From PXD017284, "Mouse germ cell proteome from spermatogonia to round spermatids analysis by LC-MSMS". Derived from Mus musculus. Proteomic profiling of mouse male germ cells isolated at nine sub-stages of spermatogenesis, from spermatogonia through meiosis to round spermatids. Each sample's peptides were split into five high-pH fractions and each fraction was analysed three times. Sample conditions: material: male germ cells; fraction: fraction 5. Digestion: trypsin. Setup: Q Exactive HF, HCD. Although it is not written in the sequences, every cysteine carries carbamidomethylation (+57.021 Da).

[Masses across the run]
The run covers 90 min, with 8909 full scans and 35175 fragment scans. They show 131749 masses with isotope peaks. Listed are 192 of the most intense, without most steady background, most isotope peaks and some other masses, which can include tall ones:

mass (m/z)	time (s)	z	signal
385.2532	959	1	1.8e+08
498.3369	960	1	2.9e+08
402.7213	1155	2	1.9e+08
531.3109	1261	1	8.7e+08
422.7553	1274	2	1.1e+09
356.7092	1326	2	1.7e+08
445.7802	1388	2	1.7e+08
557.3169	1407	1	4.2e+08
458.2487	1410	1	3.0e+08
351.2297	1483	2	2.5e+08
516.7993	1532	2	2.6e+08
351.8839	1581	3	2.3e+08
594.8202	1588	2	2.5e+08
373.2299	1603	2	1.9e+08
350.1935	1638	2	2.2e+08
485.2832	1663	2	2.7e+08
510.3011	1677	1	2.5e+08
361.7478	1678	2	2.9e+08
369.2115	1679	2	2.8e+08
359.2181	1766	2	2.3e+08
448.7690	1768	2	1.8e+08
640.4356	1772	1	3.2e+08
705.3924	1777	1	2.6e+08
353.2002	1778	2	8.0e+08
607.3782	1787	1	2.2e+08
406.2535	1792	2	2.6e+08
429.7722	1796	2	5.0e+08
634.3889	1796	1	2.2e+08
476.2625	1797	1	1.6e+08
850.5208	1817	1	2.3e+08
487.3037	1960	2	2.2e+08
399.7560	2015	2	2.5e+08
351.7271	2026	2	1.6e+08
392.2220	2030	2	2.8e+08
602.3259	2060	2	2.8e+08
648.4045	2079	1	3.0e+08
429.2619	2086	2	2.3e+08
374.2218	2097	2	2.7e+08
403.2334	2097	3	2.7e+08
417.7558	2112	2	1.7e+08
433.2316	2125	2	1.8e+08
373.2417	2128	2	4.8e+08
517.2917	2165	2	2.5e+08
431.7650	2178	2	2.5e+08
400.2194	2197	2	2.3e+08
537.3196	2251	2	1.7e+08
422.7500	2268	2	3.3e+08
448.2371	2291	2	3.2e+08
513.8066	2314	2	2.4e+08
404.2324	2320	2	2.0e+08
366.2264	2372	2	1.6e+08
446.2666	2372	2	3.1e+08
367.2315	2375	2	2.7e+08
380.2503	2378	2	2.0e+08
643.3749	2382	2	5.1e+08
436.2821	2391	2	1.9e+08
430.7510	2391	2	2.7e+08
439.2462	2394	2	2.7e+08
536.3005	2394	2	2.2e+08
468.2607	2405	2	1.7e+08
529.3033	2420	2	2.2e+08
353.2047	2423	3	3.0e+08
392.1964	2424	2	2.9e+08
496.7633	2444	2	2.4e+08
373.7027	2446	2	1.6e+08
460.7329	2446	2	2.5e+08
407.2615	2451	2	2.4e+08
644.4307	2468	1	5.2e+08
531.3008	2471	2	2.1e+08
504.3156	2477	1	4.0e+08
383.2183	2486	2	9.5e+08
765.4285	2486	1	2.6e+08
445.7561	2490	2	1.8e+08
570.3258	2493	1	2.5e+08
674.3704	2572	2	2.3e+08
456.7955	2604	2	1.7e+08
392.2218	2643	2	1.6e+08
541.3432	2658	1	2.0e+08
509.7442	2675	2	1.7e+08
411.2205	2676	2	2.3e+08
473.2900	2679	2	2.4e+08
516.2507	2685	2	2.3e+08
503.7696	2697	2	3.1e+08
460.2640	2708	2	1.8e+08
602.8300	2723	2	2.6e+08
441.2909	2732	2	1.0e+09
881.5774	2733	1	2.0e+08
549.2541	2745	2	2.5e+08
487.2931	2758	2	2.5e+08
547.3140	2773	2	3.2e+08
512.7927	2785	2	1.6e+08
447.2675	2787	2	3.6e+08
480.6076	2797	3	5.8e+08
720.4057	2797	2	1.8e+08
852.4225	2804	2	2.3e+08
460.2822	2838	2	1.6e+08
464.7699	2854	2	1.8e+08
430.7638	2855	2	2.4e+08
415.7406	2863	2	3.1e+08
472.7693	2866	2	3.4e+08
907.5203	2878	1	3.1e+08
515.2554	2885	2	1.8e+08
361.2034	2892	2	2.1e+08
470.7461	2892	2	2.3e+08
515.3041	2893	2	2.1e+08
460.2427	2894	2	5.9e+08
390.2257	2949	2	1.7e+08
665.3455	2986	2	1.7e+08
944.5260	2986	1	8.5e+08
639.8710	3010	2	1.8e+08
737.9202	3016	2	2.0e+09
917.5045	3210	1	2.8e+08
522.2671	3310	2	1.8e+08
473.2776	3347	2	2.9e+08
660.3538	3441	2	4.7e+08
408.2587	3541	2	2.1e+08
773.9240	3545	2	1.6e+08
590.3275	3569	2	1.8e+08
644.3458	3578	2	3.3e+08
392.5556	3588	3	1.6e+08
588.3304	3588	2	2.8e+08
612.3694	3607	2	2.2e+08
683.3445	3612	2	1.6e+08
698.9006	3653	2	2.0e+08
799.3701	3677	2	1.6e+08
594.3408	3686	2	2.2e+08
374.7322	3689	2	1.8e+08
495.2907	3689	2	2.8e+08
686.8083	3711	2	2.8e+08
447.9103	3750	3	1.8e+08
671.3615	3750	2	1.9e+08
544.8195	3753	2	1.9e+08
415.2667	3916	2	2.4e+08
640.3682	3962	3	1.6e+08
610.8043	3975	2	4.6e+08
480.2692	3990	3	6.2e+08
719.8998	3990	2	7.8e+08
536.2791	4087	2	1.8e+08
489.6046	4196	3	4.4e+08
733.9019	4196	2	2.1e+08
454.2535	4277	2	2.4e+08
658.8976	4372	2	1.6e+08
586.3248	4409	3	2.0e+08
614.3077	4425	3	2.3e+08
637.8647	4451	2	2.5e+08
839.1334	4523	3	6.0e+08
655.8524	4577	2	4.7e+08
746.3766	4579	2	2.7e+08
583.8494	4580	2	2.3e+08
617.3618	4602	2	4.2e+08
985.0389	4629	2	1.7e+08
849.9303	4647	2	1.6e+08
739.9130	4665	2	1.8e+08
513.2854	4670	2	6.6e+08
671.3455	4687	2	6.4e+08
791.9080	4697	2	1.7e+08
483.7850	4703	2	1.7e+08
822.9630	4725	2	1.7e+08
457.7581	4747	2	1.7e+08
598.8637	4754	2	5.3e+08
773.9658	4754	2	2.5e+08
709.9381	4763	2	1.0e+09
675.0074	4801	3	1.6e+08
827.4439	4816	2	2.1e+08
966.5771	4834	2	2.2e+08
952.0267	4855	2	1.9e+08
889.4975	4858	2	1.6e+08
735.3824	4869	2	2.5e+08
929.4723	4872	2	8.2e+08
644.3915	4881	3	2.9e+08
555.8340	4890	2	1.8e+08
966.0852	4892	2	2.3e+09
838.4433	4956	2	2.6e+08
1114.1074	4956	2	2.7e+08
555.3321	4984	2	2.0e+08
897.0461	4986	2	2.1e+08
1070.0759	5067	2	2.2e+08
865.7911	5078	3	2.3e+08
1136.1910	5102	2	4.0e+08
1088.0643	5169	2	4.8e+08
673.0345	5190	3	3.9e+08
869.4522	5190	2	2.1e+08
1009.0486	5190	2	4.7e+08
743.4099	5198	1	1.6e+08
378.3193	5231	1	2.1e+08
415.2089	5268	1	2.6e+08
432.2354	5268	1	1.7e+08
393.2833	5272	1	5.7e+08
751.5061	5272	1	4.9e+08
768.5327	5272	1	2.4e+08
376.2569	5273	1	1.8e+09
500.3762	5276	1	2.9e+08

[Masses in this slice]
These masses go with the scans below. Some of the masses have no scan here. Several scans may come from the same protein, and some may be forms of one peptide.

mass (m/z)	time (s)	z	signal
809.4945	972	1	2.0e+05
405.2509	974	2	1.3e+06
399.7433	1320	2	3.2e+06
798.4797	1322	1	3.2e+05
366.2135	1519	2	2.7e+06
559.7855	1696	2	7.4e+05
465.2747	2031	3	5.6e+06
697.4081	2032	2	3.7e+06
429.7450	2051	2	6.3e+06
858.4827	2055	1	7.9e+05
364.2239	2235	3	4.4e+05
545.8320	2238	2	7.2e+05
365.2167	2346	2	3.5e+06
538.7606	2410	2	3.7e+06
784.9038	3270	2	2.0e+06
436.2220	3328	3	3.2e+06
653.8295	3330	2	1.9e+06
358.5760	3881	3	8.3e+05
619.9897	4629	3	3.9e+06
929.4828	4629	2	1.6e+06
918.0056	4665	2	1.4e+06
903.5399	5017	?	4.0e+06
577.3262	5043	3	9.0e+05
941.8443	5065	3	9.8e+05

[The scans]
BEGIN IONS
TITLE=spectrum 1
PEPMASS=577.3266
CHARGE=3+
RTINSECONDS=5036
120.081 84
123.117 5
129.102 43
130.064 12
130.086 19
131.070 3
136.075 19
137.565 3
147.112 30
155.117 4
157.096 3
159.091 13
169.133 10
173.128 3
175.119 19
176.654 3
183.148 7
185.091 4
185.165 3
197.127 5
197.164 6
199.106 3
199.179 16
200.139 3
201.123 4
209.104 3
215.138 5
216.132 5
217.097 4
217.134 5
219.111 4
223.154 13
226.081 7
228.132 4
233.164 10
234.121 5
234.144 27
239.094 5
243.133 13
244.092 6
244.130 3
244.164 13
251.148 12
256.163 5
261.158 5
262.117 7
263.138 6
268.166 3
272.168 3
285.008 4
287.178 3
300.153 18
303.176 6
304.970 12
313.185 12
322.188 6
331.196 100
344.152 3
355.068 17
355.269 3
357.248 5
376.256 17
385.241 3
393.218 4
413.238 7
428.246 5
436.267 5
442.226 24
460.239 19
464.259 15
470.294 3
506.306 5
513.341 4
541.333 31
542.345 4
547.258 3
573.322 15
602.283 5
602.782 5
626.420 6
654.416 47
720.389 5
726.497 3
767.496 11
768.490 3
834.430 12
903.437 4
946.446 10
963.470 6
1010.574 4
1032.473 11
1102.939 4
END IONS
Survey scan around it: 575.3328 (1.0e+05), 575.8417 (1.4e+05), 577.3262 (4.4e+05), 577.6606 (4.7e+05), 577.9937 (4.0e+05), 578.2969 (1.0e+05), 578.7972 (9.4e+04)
Identified fragments: 147.112 -> y1; 234.144 -> y2; 331.196 -> y3; 460.239 -> y4; 573.322 -> y5; 720.389 -> y6; 834.430 -> y7; 963.470 -> y8; 355.269 -> b3; 470.294 -> b4; 541.333 -> b5; 654.416 -> b6; 767.496 -> b7; 1010.574 -> b9; 129.102 -> y1-18; 130.086 -> y1-17; 216.132 -> y2-18; 313.185 -> y3-18; 157.096 -> y3-18^2; 442.226 -> y4-18; 946.446 -> y8-17; 169.133 -> b3-18^2; 513.341 -> a5; 626.420 -> a6; 185.091 -> internal PS; 215.138 -> internal IE-28; 226.081 -> internal EN-18; 233.164 -> internal FL-28; 234.121 -> internal NF-28; 243.133 -> internal IE; 244.092 -> internal EN; 261.158 -> internal FL; 262.117 -> internal NF; 300.153 -> internal IDA; 413.238 -> internal LIDA; 120.081 -> imm F
Rank 1: KLIDALIENFLEPSK
Probability correct: 99%
Protein: Glucose 1,6-bisphosphate synthase (Pgm2l1, Q8CAA7)

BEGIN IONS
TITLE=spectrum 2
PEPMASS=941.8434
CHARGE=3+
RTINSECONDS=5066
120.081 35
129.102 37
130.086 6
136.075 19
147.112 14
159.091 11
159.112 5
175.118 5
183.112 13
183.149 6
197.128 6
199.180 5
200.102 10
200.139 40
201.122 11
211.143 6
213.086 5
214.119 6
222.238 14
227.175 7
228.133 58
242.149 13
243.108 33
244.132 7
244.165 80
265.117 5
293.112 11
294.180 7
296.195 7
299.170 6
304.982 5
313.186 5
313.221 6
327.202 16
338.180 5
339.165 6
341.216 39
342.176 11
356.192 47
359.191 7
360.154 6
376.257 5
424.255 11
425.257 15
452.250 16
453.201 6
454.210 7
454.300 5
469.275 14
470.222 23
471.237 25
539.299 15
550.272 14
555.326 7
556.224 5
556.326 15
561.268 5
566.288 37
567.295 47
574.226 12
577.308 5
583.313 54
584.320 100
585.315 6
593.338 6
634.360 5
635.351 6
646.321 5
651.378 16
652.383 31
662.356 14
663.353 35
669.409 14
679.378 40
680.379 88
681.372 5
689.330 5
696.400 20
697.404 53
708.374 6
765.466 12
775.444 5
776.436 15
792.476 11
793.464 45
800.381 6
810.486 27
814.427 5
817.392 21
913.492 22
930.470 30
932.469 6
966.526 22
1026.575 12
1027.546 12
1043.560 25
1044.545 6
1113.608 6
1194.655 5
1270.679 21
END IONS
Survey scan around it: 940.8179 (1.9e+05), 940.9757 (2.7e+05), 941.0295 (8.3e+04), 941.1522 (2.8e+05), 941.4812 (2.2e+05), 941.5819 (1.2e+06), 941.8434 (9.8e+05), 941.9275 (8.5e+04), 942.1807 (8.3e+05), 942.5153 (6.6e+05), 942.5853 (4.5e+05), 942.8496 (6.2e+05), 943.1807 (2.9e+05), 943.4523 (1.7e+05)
Identified fragments: 147.112 -> y1; 244.165 -> y2; 359.191 -> y3; 561.268 -> y5; 689.330 -> y6; 817.392 -> y7; 930.470 -> y8; 1043.560 -> y9; 1270.679 -> y11; 814.427 -> b8; 913.492 -> b9; 1026.575 -> b10; 1113.608 -> b11; 635.351 -> b13^2; 129.102 -> y1-18; 130.086 -> y1-17; 1194.655 -> b12-18
Rank 1: LKGVEEGTVLSVGGQVNLLIQQAMDPK
Probability correct: 99%
Protein: Serine-protein kinase ATM (Atm, Q62388)

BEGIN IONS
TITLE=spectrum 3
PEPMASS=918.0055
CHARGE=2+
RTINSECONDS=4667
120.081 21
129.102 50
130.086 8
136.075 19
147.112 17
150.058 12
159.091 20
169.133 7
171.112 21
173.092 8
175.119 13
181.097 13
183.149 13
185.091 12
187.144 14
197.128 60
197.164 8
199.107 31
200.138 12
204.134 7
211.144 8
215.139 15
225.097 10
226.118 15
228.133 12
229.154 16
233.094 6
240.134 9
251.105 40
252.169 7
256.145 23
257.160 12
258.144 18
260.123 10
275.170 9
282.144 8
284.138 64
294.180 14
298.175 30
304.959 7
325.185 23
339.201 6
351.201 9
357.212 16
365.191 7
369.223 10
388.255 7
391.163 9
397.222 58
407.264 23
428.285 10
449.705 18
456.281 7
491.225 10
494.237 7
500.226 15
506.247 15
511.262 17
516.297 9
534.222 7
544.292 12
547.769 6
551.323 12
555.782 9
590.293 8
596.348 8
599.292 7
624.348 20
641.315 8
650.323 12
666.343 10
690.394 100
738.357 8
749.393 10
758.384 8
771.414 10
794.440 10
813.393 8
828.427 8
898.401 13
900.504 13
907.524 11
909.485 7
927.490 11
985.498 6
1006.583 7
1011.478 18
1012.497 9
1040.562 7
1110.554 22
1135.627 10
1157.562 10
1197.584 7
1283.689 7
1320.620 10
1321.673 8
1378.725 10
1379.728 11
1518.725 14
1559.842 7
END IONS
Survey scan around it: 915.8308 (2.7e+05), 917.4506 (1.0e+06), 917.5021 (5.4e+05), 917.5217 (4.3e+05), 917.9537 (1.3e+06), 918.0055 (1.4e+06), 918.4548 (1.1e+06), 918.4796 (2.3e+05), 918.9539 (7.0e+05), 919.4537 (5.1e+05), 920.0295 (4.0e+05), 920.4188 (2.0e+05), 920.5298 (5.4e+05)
Identified fragments: 147.112 -> y1; 275.170 -> y2; 388.255 -> y3; 551.323 -> y4; 666.343 -> y5; 794.440 -> y6; 907.524 -> y7; 1006.583 -> y8; 1135.627 -> y9; 1378.725 -> y11; 357.212 -> b3; 456.281 -> b4; 828.427 -> b7; 927.490 -> b8; 1040.562 -> b9; 1283.689 -> b11; 1559.842 -> b13; 129.102 -> y1-18; 130.086 -> y1-17; 257.160 -> y2-18; 258.144 -> y2-17; 339.201 -> b3-18; 909.485 -> b8-18; 771.414 -> b13-18^2; 428.285 -> a4; 136.075 -> imm Y; 159.091 -> imm W; 1379.728 -> y11 iso1
Rank 1: KIDVGWEVIKDYLQK selected as M+1
Probability correct: 99%
Protein: Serine-protein kinase ATM (Atm, Q62388)

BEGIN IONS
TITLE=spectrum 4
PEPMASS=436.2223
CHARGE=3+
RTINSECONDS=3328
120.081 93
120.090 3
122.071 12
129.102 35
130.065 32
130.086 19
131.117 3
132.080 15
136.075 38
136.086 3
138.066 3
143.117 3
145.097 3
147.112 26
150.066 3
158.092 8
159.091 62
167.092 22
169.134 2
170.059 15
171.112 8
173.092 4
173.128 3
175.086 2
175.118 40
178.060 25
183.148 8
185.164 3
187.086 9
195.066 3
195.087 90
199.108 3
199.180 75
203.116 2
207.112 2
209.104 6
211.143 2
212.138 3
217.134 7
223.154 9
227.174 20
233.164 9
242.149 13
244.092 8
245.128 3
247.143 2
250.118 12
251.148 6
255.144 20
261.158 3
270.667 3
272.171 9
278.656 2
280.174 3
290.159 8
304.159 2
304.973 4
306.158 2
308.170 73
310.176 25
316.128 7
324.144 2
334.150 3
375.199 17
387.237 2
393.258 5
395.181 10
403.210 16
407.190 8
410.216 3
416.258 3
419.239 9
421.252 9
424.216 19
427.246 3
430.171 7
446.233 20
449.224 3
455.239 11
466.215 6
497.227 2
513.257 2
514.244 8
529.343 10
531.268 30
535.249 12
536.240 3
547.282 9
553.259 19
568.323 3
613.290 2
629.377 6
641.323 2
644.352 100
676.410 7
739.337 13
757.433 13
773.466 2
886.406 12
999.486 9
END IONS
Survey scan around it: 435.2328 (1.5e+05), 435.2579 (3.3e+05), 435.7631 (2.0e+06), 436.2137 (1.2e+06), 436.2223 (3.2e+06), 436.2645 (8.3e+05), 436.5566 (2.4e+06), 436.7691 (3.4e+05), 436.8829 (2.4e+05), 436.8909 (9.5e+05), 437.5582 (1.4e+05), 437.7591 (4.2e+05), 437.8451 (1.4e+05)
Identified fragments: 147.112 -> y1; 310.176 -> y2; 424.216 -> y3; 553.259 -> y4; 739.337 -> y5; 886.406 -> y6; 999.486 -> y7; 171.112 -> b2; 308.170 -> b3; 421.252 -> b4; 568.323 -> b5; 129.102 -> y1-18; 130.086 -> y1-17; 407.190 -> y3-17; 535.249 -> y4-18; 290.159 -> b3-18; 143.117 -> a2; 280.174 -> a3; 393.258 -> a4; 430.171 -> internal WEN; 455.239 -> internal GHIF; 120.081 -> imm F; 136.075 -> imm Y; 159.091 -> imm W
Rank 1: IGHIFWENYK
Probability correct: 99%
Protein: Serine-protein kinase ATM (Atm, Q62388)

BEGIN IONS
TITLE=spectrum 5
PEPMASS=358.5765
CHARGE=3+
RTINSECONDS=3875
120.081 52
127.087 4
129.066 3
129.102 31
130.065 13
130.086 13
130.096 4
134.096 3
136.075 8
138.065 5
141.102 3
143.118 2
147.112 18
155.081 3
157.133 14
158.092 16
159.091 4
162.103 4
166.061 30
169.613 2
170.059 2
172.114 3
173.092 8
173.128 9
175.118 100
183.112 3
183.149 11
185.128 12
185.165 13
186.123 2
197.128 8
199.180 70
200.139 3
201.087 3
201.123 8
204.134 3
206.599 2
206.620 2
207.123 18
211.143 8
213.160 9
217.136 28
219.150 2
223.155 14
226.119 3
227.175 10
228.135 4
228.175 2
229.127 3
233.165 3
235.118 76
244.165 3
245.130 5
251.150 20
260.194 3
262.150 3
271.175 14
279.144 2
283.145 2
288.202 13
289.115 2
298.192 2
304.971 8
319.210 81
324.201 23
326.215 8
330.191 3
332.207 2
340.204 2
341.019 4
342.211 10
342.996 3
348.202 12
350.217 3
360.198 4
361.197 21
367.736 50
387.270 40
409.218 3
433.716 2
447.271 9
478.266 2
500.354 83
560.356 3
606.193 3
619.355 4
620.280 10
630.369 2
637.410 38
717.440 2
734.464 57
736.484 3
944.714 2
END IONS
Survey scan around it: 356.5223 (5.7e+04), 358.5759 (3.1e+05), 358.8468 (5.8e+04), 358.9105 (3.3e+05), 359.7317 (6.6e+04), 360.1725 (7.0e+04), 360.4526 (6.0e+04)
Identified fragments: 175.118 -> y1; 288.202 -> y2; 387.270 -> y3; 500.354 -> y4; 637.410 -> y5; 319.210 -> y5^2; 734.464 -> y6; 367.736 -> y6^2; 227.175 -> b2; 158.092 -> y1-17; 271.175 -> y2-17; 717.440 -> y6-17; 199.180 -> a2; 183.149 -> internal IP-28; 185.165 -> internal LV-28; 207.123 -> internal PH-28; 211.143 -> internal IP; 213.160 -> internal LV; 223.155 -> internal HL-28; 235.118 -> internal PH; 251.150 -> internal HL; 348.202 -> internal IPH; 350.217 -> internal HLV; 447.271 -> internal PHLV; 560.356 -> internal PHLVI
Rank 1: ILIPHLVIR
Probability correct: 99%
Protein: Serine-protein kinase ATM (Atm, Q62388)

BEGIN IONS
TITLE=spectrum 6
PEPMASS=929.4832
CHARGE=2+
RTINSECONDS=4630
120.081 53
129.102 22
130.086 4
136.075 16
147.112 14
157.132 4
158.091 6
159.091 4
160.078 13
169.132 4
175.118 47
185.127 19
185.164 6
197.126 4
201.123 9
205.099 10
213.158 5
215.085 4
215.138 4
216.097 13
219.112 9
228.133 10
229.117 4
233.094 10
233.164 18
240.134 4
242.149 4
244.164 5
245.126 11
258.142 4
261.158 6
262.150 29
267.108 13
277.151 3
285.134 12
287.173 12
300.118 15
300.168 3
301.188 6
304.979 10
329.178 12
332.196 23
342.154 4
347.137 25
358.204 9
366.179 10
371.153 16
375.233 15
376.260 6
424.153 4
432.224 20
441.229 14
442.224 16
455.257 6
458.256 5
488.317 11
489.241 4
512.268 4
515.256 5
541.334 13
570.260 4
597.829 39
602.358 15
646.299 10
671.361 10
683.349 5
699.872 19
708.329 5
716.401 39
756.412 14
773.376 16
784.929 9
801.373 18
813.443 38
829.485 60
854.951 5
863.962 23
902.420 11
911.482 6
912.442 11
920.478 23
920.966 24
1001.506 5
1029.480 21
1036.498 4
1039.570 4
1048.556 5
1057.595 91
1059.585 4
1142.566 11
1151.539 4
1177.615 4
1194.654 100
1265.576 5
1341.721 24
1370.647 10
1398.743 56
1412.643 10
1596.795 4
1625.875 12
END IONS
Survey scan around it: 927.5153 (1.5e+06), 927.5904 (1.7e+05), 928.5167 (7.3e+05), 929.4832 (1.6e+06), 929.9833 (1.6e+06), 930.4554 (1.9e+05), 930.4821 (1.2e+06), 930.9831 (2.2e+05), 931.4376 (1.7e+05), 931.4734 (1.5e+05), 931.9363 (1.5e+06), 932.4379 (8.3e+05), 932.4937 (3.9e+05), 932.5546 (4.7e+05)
Identified fragments: 175.118 -> y1; 262.150 -> y2; 375.233 -> y3; 488.317 -> y4; 602.358 -> y5; 716.401 -> y6; 829.485 -> y7; 1057.595 -> y9; 1194.654 -> y10; 597.829 -> y10^2; 1341.721 -> y11; 671.361 -> y11^2; 1398.743 -> y12; 699.872 -> y12^2; 756.412 -> y13^2; 784.929 -> y14^2; 1625.875 -> y15; 813.443 -> y15^2; 863.962 -> y16^2; 233.094 -> b2; 347.137 -> b4; 801.373 -> b8; 1029.480 -> b10; 1142.566 -> b11; 1370.647 -> b13; 1596.795 -> b15; 158.091 -> y1-17; 245.126 -> y2-17; 358.204 -> y3-17; 1177.615 -> y10-17; 854.951 -> y16-18^2; 215.085 -> b2-18; 646.299 -> b7-18; 205.099 -> a2; 773.376 -> a8; 920.478 -> prec-18^2; 920.966 -> prec-17^2; 185.164 -> internal VL-28; 201.123 -> internal IS; 213.158 -> internal VL; 216.097 -> internal TGG; 228.133 -> internal LN; 229.117 -> internal EV; 267.108 -> internal HE; 285.134 -> internal FH; 329.178 -> internal TGGL; 342.154 -> internal GFH; 455.257 -> internal LNNL; 120.081 -> imm F
Rank 1: MTGGLGFHEVLNNLISR
Probability correct: 99%
Protein: Serine-protein kinase ATM (Atm, Q62388)

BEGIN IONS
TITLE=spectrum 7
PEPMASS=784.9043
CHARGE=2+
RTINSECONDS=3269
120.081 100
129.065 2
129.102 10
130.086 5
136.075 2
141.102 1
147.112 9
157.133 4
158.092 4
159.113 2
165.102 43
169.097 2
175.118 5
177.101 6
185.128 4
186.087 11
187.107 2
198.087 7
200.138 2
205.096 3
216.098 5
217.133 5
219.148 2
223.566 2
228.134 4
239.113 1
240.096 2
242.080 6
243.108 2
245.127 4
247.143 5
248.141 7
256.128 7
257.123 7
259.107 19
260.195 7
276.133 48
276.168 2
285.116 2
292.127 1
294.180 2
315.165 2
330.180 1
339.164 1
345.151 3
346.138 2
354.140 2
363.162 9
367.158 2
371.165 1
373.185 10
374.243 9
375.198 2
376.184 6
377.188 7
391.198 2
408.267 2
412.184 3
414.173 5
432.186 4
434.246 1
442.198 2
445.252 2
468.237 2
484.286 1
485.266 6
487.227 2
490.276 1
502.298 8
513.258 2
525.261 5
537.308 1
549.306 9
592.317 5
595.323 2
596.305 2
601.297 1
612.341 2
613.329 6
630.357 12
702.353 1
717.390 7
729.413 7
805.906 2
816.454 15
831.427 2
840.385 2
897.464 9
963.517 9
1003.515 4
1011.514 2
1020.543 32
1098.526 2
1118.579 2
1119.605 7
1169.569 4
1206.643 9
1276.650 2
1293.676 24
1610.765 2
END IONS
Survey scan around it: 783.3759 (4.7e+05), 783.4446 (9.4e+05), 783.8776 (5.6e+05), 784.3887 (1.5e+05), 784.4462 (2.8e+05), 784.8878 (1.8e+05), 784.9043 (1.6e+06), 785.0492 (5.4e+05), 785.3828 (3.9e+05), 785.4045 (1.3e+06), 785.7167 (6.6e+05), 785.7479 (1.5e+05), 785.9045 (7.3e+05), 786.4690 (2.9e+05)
Identified fragments: 147.112 -> y1; 260.195 -> y2; 374.243 -> y3; 502.298 -> y4; 630.357 -> y5; 729.413 -> y6; 816.454 -> y7; 963.517 -> y8; 1020.543 -> y9; 1119.605 -> y10; 1206.643 -> y11; 1293.676 -> y12; 276.133 -> b2; 363.162 -> b3; 840.385 -> b8; 129.102 -> y1-18; 130.086 -> y1-17; 484.286 -> y4-18; 485.266 -> y4-17; 613.329 -> y5-17; 1003.515 -> y9-17; 595.323 -> y11-17^2; 1276.650 -> y12-17; 259.107 -> b2-17; 345.151 -> b3-18; 346.138 -> b3-17; 432.186 -> b4-18; 248.141 -> a2; 159.113 -> internal SV-28; 169.097 -> internal SV-18; 177.101 -> internal GF-28; 187.107 -> internal SV; 198.087 -> internal QS-18; 200.138 -> internal VQ-28; 205.096 -> internal GF; 216.098 -> internal QS; 228.134 -> internal VQ; 243.108 -> internal QN; 292.127 -> internal GFS; 315.165 -> internal SVQ; 371.165 -> internal QQN; 391.198 -> internal SVGF; 120.081 -> imm F
Rank 1: FQSSVGFSVQQNLK
Probability correct: 99%
Protein: Serine-protein kinase ATM (Atm, Q62388)
Probably mixed in: NAAPFQNPSGSLASNPAHFAAGAR, charge 3, m/z 785.05; its peaks: 175.118 -> y1; 186.087 -> b2; 257.123 -> b3; 445.252 -> y5; 592.317 -> y6; 897.464 -> y9; 1011.514 -> y10; 1169.569 -> y12

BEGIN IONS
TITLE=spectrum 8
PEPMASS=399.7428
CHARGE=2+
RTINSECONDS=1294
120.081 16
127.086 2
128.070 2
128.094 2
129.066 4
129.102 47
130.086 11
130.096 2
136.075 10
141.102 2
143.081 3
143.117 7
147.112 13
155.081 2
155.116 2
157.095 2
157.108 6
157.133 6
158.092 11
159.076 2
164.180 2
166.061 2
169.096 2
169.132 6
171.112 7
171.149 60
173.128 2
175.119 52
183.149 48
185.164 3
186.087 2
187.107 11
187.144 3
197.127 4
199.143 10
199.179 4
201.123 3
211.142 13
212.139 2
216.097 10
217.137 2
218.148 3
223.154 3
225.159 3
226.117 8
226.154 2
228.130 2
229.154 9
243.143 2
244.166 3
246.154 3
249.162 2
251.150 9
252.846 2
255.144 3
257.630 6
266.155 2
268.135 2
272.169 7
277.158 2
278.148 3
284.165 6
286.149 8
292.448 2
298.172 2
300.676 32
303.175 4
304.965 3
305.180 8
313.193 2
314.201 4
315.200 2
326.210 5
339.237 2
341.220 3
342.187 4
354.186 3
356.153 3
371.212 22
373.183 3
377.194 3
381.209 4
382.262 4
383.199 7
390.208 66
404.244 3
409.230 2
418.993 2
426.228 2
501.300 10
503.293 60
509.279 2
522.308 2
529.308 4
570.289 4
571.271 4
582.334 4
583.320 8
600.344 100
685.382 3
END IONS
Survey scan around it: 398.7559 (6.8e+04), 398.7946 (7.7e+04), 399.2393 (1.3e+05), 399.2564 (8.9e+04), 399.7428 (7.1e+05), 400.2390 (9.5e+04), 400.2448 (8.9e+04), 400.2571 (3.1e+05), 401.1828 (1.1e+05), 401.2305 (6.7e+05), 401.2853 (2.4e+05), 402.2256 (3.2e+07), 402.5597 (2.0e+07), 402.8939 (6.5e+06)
Identified fragments: 175.119 -> y1; 303.175 -> y2; 390.208 -> y3; 503.293 -> y4; 600.344 -> y5; 300.676 -> y5^2; 199.143 -> b2; 157.108 -> y1-18; 158.092 -> y1-17; 286.149 -> y2-17; 373.183 -> y3-17; 243.143 -> y4-18^2; 582.334 -> y5-18; 583.320 -> y5-17; 171.149 -> a2; 169.132 -> internal VP-28; 173.128 -> internal LS-28; 183.149 -> internal PL-28; 197.127 -> internal VP; 201.123 -> internal LS; 211.142 -> internal PL; 216.097 -> internal SQ; 298.172 -> internal PLS
Rank 1: VVPLSQR
Probability correct: 98%
Protein: Serine-protein kinase ATM (Atm, Q62388)

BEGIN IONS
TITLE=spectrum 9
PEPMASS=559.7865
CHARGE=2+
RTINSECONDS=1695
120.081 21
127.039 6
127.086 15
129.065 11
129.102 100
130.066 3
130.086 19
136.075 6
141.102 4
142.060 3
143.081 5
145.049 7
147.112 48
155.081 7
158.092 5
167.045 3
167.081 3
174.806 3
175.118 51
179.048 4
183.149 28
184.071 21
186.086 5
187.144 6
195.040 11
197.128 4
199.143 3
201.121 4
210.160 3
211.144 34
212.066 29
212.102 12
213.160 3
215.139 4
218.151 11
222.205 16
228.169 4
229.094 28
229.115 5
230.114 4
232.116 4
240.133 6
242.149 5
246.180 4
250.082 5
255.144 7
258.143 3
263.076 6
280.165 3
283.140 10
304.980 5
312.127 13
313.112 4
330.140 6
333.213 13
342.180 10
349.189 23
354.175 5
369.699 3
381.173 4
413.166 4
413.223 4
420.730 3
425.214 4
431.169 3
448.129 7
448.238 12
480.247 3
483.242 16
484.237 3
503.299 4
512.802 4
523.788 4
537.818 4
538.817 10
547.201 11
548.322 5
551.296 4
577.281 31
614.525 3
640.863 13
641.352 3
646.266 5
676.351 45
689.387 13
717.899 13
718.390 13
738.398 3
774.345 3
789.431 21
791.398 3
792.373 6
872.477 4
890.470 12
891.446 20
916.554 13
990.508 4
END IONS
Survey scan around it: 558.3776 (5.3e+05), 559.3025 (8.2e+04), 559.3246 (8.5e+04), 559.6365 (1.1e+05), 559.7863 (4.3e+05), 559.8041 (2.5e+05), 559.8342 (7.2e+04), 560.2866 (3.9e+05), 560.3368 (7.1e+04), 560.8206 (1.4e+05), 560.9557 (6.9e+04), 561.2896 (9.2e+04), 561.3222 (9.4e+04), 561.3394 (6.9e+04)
Identified fragments: 147.112 -> y1; 246.180 -> y2; 333.213 -> y3; 448.238 -> y4; 577.281 -> y5; 676.351 -> y6; 789.431 -> y7; 890.470 -> y8; 229.094 -> b2; 330.140 -> b3; 129.102 -> y1-18; 130.086 -> y1-17; 228.169 -> y2-18; 872.477 -> y8-18; 212.066 -> b2-17; 312.127 -> b3-18; 313.112 -> b3-17; 425.214 -> b4-18
Rank 1: NNTLVEDSVK
Probability correct: 99%
Protein: Serine-protein kinase ATM (Atm, Q62388)

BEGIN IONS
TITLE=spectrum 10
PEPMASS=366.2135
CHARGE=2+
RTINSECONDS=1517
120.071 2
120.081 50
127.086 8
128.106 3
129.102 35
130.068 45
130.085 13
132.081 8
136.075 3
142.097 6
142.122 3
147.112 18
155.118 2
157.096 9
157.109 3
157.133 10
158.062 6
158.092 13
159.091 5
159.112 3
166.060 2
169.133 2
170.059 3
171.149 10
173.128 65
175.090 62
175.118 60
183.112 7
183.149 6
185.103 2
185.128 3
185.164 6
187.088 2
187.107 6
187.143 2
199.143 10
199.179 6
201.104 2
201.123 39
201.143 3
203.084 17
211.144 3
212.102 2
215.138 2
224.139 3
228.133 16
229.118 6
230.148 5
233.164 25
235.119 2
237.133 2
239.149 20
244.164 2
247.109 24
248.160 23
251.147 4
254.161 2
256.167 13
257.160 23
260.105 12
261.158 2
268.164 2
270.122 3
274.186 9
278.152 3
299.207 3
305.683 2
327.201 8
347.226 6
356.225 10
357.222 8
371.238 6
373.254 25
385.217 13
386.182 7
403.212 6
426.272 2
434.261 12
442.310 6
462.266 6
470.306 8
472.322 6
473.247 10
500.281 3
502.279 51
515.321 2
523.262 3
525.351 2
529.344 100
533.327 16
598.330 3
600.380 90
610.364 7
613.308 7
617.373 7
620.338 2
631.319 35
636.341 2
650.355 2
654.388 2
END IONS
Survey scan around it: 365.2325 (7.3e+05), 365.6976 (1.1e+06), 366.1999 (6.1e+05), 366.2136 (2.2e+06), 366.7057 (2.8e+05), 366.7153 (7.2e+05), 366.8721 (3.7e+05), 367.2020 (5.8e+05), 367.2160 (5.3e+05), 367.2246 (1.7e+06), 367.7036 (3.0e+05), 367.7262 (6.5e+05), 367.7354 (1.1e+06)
Identified fragments: 175.118 -> y1; 472.322 -> y4; 529.344 -> y5; 600.380 -> y6; 203.084 -> b2; 260.105 -> b3; 157.109 -> y1-18; 158.092 -> y1-17; 175.090 -> a2
Rank 1: MAGIAIR
Probability correct: 70%
Not ruled out: something else [30%]

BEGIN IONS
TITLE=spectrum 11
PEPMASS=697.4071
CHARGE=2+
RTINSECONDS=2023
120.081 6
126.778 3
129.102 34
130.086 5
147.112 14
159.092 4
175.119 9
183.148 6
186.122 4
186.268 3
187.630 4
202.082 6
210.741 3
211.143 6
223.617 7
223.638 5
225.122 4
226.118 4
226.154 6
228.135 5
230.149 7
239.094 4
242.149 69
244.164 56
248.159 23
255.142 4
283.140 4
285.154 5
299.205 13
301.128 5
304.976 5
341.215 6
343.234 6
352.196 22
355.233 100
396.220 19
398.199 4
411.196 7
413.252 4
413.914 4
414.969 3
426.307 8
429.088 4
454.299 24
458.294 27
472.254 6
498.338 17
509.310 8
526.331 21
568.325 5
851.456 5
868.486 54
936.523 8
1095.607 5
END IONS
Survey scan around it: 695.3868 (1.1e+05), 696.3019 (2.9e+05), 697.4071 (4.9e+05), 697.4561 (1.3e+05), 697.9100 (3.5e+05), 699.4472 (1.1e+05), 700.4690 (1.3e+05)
Identified fragments: 147.112 -> y1; 248.159 -> y2; 458.294 -> y4; 868.486 -> y8; 1095.607 -> y10; 186.122 -> b2; 299.205 -> b3; 413.252 -> b4; 526.331 -> b5; 936.523 -> b9; 129.102 -> y1-18; 130.086 -> y1-17; 230.149 -> y2-18; 343.234 -> y3-18; 851.456 -> y8-17; 396.220 -> b4-17; 509.310 -> b5-17; 498.338 -> a5; 283.140 -> internal PAN; 285.154 -> internal GIN; 341.215 -> internal INI; 411.196 -> internal PANQ
Rank 1: KGINIPANQPITK
Probability correct: 99%
Protein: Serine-protein kinase ATM (Atm, Q62388)

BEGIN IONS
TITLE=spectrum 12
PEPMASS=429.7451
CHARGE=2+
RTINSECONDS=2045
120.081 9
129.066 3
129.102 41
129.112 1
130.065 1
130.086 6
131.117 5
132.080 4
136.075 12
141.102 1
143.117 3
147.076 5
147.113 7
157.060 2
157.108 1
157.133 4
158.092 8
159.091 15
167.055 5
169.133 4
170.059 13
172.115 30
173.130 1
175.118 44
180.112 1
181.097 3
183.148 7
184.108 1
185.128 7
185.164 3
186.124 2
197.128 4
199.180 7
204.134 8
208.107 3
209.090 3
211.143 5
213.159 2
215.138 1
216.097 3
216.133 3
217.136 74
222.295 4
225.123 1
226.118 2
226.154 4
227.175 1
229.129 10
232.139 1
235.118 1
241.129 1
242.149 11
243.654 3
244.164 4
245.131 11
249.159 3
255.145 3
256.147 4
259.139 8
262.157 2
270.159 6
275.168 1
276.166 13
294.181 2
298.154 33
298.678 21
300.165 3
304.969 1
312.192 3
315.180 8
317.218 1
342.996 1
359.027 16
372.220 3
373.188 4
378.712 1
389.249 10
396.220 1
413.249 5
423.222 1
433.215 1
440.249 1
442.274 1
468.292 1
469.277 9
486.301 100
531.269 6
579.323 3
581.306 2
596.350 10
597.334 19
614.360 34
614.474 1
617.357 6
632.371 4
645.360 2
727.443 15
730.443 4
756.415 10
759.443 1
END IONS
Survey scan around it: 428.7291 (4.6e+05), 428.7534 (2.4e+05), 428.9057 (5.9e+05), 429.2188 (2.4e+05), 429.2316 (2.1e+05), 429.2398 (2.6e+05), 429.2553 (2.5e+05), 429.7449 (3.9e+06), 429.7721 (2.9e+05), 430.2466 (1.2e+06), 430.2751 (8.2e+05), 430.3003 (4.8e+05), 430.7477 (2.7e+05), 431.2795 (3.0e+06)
Identified fragments: 175.118 -> y1; 276.166 -> y2; 389.249 -> y3; 486.301 -> y4; 243.654 -> y4^2; 614.360 -> y5; 727.443 -> y6; 245.131 -> b2; 373.188 -> b3; 157.108 -> y1-18; 158.092 -> y1-17; 259.139 -> y2-17; 372.220 -> y3-17; 468.292 -> y4-18; 469.277 -> y4-17; 596.350 -> y5-18; 597.334 -> y5-17; 298.678 -> y5-18^2; 217.136 -> a2; 183.148 -> internal PL-28; 197.128 -> internal LT-18; 211.143 -> internal PL; 215.138 -> internal LT; 226.118 -> internal QP; 242.149 -> internal LQ; 294.181 -> internal PLT-18; 312.192 -> internal PLT; 440.249 -> internal QPLT; 129.112 -> imm R
Rank 1: MLQPLTR
Probability correct: 99%
Protein: Serine-protein kinase ATM (Atm, Q62388)

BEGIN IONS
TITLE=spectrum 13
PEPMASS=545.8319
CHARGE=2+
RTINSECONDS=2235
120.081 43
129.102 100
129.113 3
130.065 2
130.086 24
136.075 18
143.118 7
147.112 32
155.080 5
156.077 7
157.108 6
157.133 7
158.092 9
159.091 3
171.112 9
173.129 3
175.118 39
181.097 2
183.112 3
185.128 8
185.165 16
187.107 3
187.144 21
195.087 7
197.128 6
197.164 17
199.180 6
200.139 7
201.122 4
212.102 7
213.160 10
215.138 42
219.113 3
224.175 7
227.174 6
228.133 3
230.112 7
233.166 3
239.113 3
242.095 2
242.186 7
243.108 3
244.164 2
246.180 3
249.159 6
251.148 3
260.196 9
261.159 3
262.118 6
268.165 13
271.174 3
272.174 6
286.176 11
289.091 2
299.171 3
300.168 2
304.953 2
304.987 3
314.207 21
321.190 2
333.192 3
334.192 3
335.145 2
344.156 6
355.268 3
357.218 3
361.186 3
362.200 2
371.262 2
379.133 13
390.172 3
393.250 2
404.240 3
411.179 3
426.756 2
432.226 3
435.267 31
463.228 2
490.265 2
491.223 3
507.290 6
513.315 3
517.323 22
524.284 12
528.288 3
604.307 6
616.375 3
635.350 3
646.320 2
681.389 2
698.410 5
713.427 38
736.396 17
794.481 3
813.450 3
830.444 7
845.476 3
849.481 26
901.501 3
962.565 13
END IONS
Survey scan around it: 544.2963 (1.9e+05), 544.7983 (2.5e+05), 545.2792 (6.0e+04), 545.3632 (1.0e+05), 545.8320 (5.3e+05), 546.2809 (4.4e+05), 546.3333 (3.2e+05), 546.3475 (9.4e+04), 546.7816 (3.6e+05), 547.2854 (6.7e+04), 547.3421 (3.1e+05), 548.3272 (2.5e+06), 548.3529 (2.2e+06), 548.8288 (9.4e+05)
Identified fragments: 147.112 -> y1; 246.180 -> y2; 393.250 -> y3; 507.290 -> y4; 635.350 -> y5; 736.396 -> y6; 849.481 -> y7; 962.565 -> y8; 242.186 -> b2; 355.268 -> b3; 698.410 -> b6; 845.476 -> b7; 129.102 -> y1-18; 130.086 -> y1-17; 490.265 -> y4-17; 224.175 -> b2-18; 681.389 -> b6-17; 344.156 -> internal TQN; 361.186 -> internal NFV; 390.172 -> internal QNF; 491.223 -> internal TQNF; 120.081 -> imm F
Rank 1: KLITQNFVK
Probability correct: 99%
Protein: MAGE family member B11 (Mageb11, G3UW88)

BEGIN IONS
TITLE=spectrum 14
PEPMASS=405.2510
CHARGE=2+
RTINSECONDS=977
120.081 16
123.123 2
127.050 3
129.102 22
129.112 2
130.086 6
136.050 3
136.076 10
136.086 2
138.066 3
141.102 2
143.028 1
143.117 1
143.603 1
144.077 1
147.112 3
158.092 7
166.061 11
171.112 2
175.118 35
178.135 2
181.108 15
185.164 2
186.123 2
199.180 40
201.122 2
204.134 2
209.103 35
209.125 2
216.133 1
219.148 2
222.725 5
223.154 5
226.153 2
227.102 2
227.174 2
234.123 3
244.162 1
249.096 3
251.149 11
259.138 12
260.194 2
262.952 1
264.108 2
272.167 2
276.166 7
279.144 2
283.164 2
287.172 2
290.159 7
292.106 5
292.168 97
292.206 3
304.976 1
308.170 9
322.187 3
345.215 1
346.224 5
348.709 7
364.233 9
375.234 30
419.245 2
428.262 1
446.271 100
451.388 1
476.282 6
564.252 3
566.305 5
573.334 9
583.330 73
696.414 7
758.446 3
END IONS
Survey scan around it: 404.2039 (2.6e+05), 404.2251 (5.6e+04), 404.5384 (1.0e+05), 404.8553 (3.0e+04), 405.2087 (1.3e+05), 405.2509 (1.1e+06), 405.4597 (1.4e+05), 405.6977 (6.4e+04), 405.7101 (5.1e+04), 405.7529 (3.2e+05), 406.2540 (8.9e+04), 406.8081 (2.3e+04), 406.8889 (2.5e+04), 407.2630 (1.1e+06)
Identified fragments: 175.118 -> y1; 276.166 -> y2; 375.234 -> y3; 446.271 -> y4; 583.330 -> y5; 292.168 -> y5^2; 696.414 -> y6; 348.709 -> y6^2; 227.174 -> b2; 364.233 -> b3; 158.092 -> y1-17; 259.138 -> y2-17; 428.262 -> y4-18; 566.305 -> y5-17; 283.164 -> y5-18^2; 346.224 -> b3-18; 199.180 -> a2; 143.117 -> internal AV-28; 171.112 -> internal AV; 181.108 -> internal HA-28; 201.122 -> internal VT; 209.103 -> internal HA; 223.154 -> internal IH-28; 251.149 -> internal IH; 308.170 -> internal HAV; 322.187 -> internal IHA; 129.112 -> imm R
Rank 1: IIHAVTR
Probability correct: 99%
Protein: Serine-protein kinase ATM (Atm, Q62388)

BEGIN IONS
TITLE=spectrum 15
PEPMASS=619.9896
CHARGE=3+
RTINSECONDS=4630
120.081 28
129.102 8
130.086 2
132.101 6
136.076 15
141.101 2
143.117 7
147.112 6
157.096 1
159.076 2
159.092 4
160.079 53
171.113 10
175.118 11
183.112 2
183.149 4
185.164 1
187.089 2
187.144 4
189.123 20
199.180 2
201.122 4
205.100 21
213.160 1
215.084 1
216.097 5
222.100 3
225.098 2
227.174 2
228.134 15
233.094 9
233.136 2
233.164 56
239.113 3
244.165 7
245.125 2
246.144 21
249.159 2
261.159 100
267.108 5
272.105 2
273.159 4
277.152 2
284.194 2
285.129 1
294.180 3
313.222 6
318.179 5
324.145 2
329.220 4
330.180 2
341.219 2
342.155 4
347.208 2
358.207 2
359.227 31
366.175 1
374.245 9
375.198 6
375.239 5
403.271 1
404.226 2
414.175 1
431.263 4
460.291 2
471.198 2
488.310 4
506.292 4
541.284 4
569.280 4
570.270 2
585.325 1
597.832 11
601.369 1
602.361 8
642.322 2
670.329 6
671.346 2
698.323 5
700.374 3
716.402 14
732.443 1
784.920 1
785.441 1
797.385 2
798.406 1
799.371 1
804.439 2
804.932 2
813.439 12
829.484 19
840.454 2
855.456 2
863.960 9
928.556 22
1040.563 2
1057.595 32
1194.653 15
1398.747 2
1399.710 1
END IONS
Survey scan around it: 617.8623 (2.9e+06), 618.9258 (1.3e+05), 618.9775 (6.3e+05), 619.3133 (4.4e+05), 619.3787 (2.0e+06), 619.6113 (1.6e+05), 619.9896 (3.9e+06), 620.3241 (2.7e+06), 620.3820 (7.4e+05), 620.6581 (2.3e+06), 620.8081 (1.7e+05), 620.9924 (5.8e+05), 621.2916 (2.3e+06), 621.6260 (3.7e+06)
Same neutral mass as scan 6, in a different charge state and at about the same time. Recurring here: that scan's y7, y9, y10, y10^2, y12, y14^2, y15^2 and y16^2.
Identified fragments: 175.118 -> y1; 375.239 -> y3; 488.310 -> y4; 602.361 -> y5; 716.402 -> y6; 829.484 -> y7; 928.556 -> y8; 1057.595 -> y9; 1194.653 -> y10; 597.832 -> y10^2; 1398.747 -> y12; 784.920 -> y14^2; 813.439 -> y15^2; 863.960 -> y16^2; 233.094 -> b2; 245.125 -> y2-17; 358.207 -> y3-17; 585.325 -> y5-17; 1040.563 -> y9-17; 804.439 -> y15-18^2; 804.932 -> y15-17^2; 855.456 -> y16-17^2; 215.084 -> b2-18; 272.105 -> b3-18; 205.100 -> a2; 216.097 -> internal TGG; 228.134 -> internal GGL; 318.179 -> internal LGF; 341.219 -> internal NLI; 342.155 -> internal GFH; 366.175 -> internal HEV; 375.198 -> internal GLGF; 414.175 -> internal FHE; 471.198 -> internal GFHE; 120.081 -> imm F
Rank 1: MTGGLGFHEVLNNLISR
Probability correct: 99%
Protein: Serine-protein kinase ATM (Atm, Q62388)

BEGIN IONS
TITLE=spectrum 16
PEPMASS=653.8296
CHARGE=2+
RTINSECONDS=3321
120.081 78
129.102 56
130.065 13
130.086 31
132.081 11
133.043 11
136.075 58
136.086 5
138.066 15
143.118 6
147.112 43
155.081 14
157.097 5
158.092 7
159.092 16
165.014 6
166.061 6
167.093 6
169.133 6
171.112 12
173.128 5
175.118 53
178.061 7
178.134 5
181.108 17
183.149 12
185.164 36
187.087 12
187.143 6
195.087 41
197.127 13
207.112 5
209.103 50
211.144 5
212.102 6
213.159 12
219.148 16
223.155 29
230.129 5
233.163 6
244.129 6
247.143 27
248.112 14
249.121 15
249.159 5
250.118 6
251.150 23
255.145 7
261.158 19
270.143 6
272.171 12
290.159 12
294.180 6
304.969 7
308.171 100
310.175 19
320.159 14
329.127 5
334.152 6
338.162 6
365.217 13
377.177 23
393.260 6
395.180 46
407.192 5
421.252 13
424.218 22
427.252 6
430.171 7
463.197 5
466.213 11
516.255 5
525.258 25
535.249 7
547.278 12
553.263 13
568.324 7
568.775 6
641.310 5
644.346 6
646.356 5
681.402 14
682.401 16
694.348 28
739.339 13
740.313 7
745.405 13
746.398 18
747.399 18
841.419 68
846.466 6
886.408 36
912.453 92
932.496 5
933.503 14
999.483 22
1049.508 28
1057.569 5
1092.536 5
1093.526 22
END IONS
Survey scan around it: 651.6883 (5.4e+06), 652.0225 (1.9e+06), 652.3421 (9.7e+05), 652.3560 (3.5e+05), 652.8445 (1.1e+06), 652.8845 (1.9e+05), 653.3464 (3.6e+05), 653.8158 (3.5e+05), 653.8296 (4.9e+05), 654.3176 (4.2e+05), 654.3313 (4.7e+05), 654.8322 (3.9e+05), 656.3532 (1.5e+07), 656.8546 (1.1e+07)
The same neutral mass as scan 4, in a different charge state and at about the same time. The peaks in common include scan 4's b5, y1, y2, y3, y4, y5, y6 and y7.
Identified fragments: 147.112 -> y1; 310.175 -> y2; 424.218 -> y3; 553.263 -> y4; 739.339 -> y5; 886.408 -> y6; 999.483 -> y7; 568.775 -> y8^2; 171.112 -> b2; 308.171 -> b3; 421.252 -> b4; 568.324 -> b5; 129.102 -> y1-18; 130.086 -> y1-17; 407.192 -> y3-17; 535.249 -> y4-18; 290.159 -> b3-18; 143.118 -> a2; 393.260 -> a4; 430.171 -> internal WEN; 463.197 -> internal FWE; 120.081 -> imm F; 136.075 -> imm Y; 159.092 -> imm W
Rank 1: IGHIFWENYK
Probability correct: 99%
Protein: Serine-protein kinase ATM (Atm, Q62388)

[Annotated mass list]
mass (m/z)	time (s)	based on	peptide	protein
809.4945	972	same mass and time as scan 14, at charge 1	IIHAVTR	Atm
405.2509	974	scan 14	IIHAVTR	Atm
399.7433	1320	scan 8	VVPLSQR	Atm
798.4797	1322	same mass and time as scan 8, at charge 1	VVPLSQR	Atm
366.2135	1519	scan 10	MAGIAIR (uncertain)	-
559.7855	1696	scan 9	NNTLVEDSVK	Atm
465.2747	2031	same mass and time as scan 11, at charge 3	KGINIPANQPITK	Atm
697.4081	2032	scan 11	KGINIPANQPITK	Atm
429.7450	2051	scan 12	MLQPLTR	Atm
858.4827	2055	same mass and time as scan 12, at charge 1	MLQPLTR	Atm
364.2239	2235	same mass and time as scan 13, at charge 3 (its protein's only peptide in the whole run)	KLITQNFVK	Mageb11 (rests on one peptide)
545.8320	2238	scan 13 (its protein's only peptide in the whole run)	KLITQNFVK	Mageb11 (rests on one peptide)
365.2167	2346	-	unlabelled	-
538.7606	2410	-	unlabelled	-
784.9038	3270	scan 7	FQSSVGFSVQQNLK	Atm
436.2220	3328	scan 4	IGHIFWENYK	Atm
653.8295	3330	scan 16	IGHIFWENYK	Atm
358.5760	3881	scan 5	ILIPHLVIR	Atm
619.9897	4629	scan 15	MTGGLGFHEVLNNLISR	Atm
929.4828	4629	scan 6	MTGGLGFHEVLNNLISR	Atm
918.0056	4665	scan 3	KIDVGWEVIKDYLQK selected as M+1	Atm
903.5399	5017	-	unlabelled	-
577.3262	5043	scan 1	KLIDALIENFLEPSK	Pgm2l1
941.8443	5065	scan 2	LKGVEEGTVLSVGGQVNLLIQQAMDPK	Atm

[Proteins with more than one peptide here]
- Scans 2, 3, 4, 5, 6, 7, 8, 9, 11, 12, 14, 15 and 16: 11 peptides of Serine-protein kinase ATM (Atm, Q62388). These scans cover residues 190-196, 387-401, 673-686, 1257-1265, 1725-1734, 1751-1760, 2032-2038, 2541-2557, 2653-2665, 2767-2773 and 3027-3053 of its 3066 residues.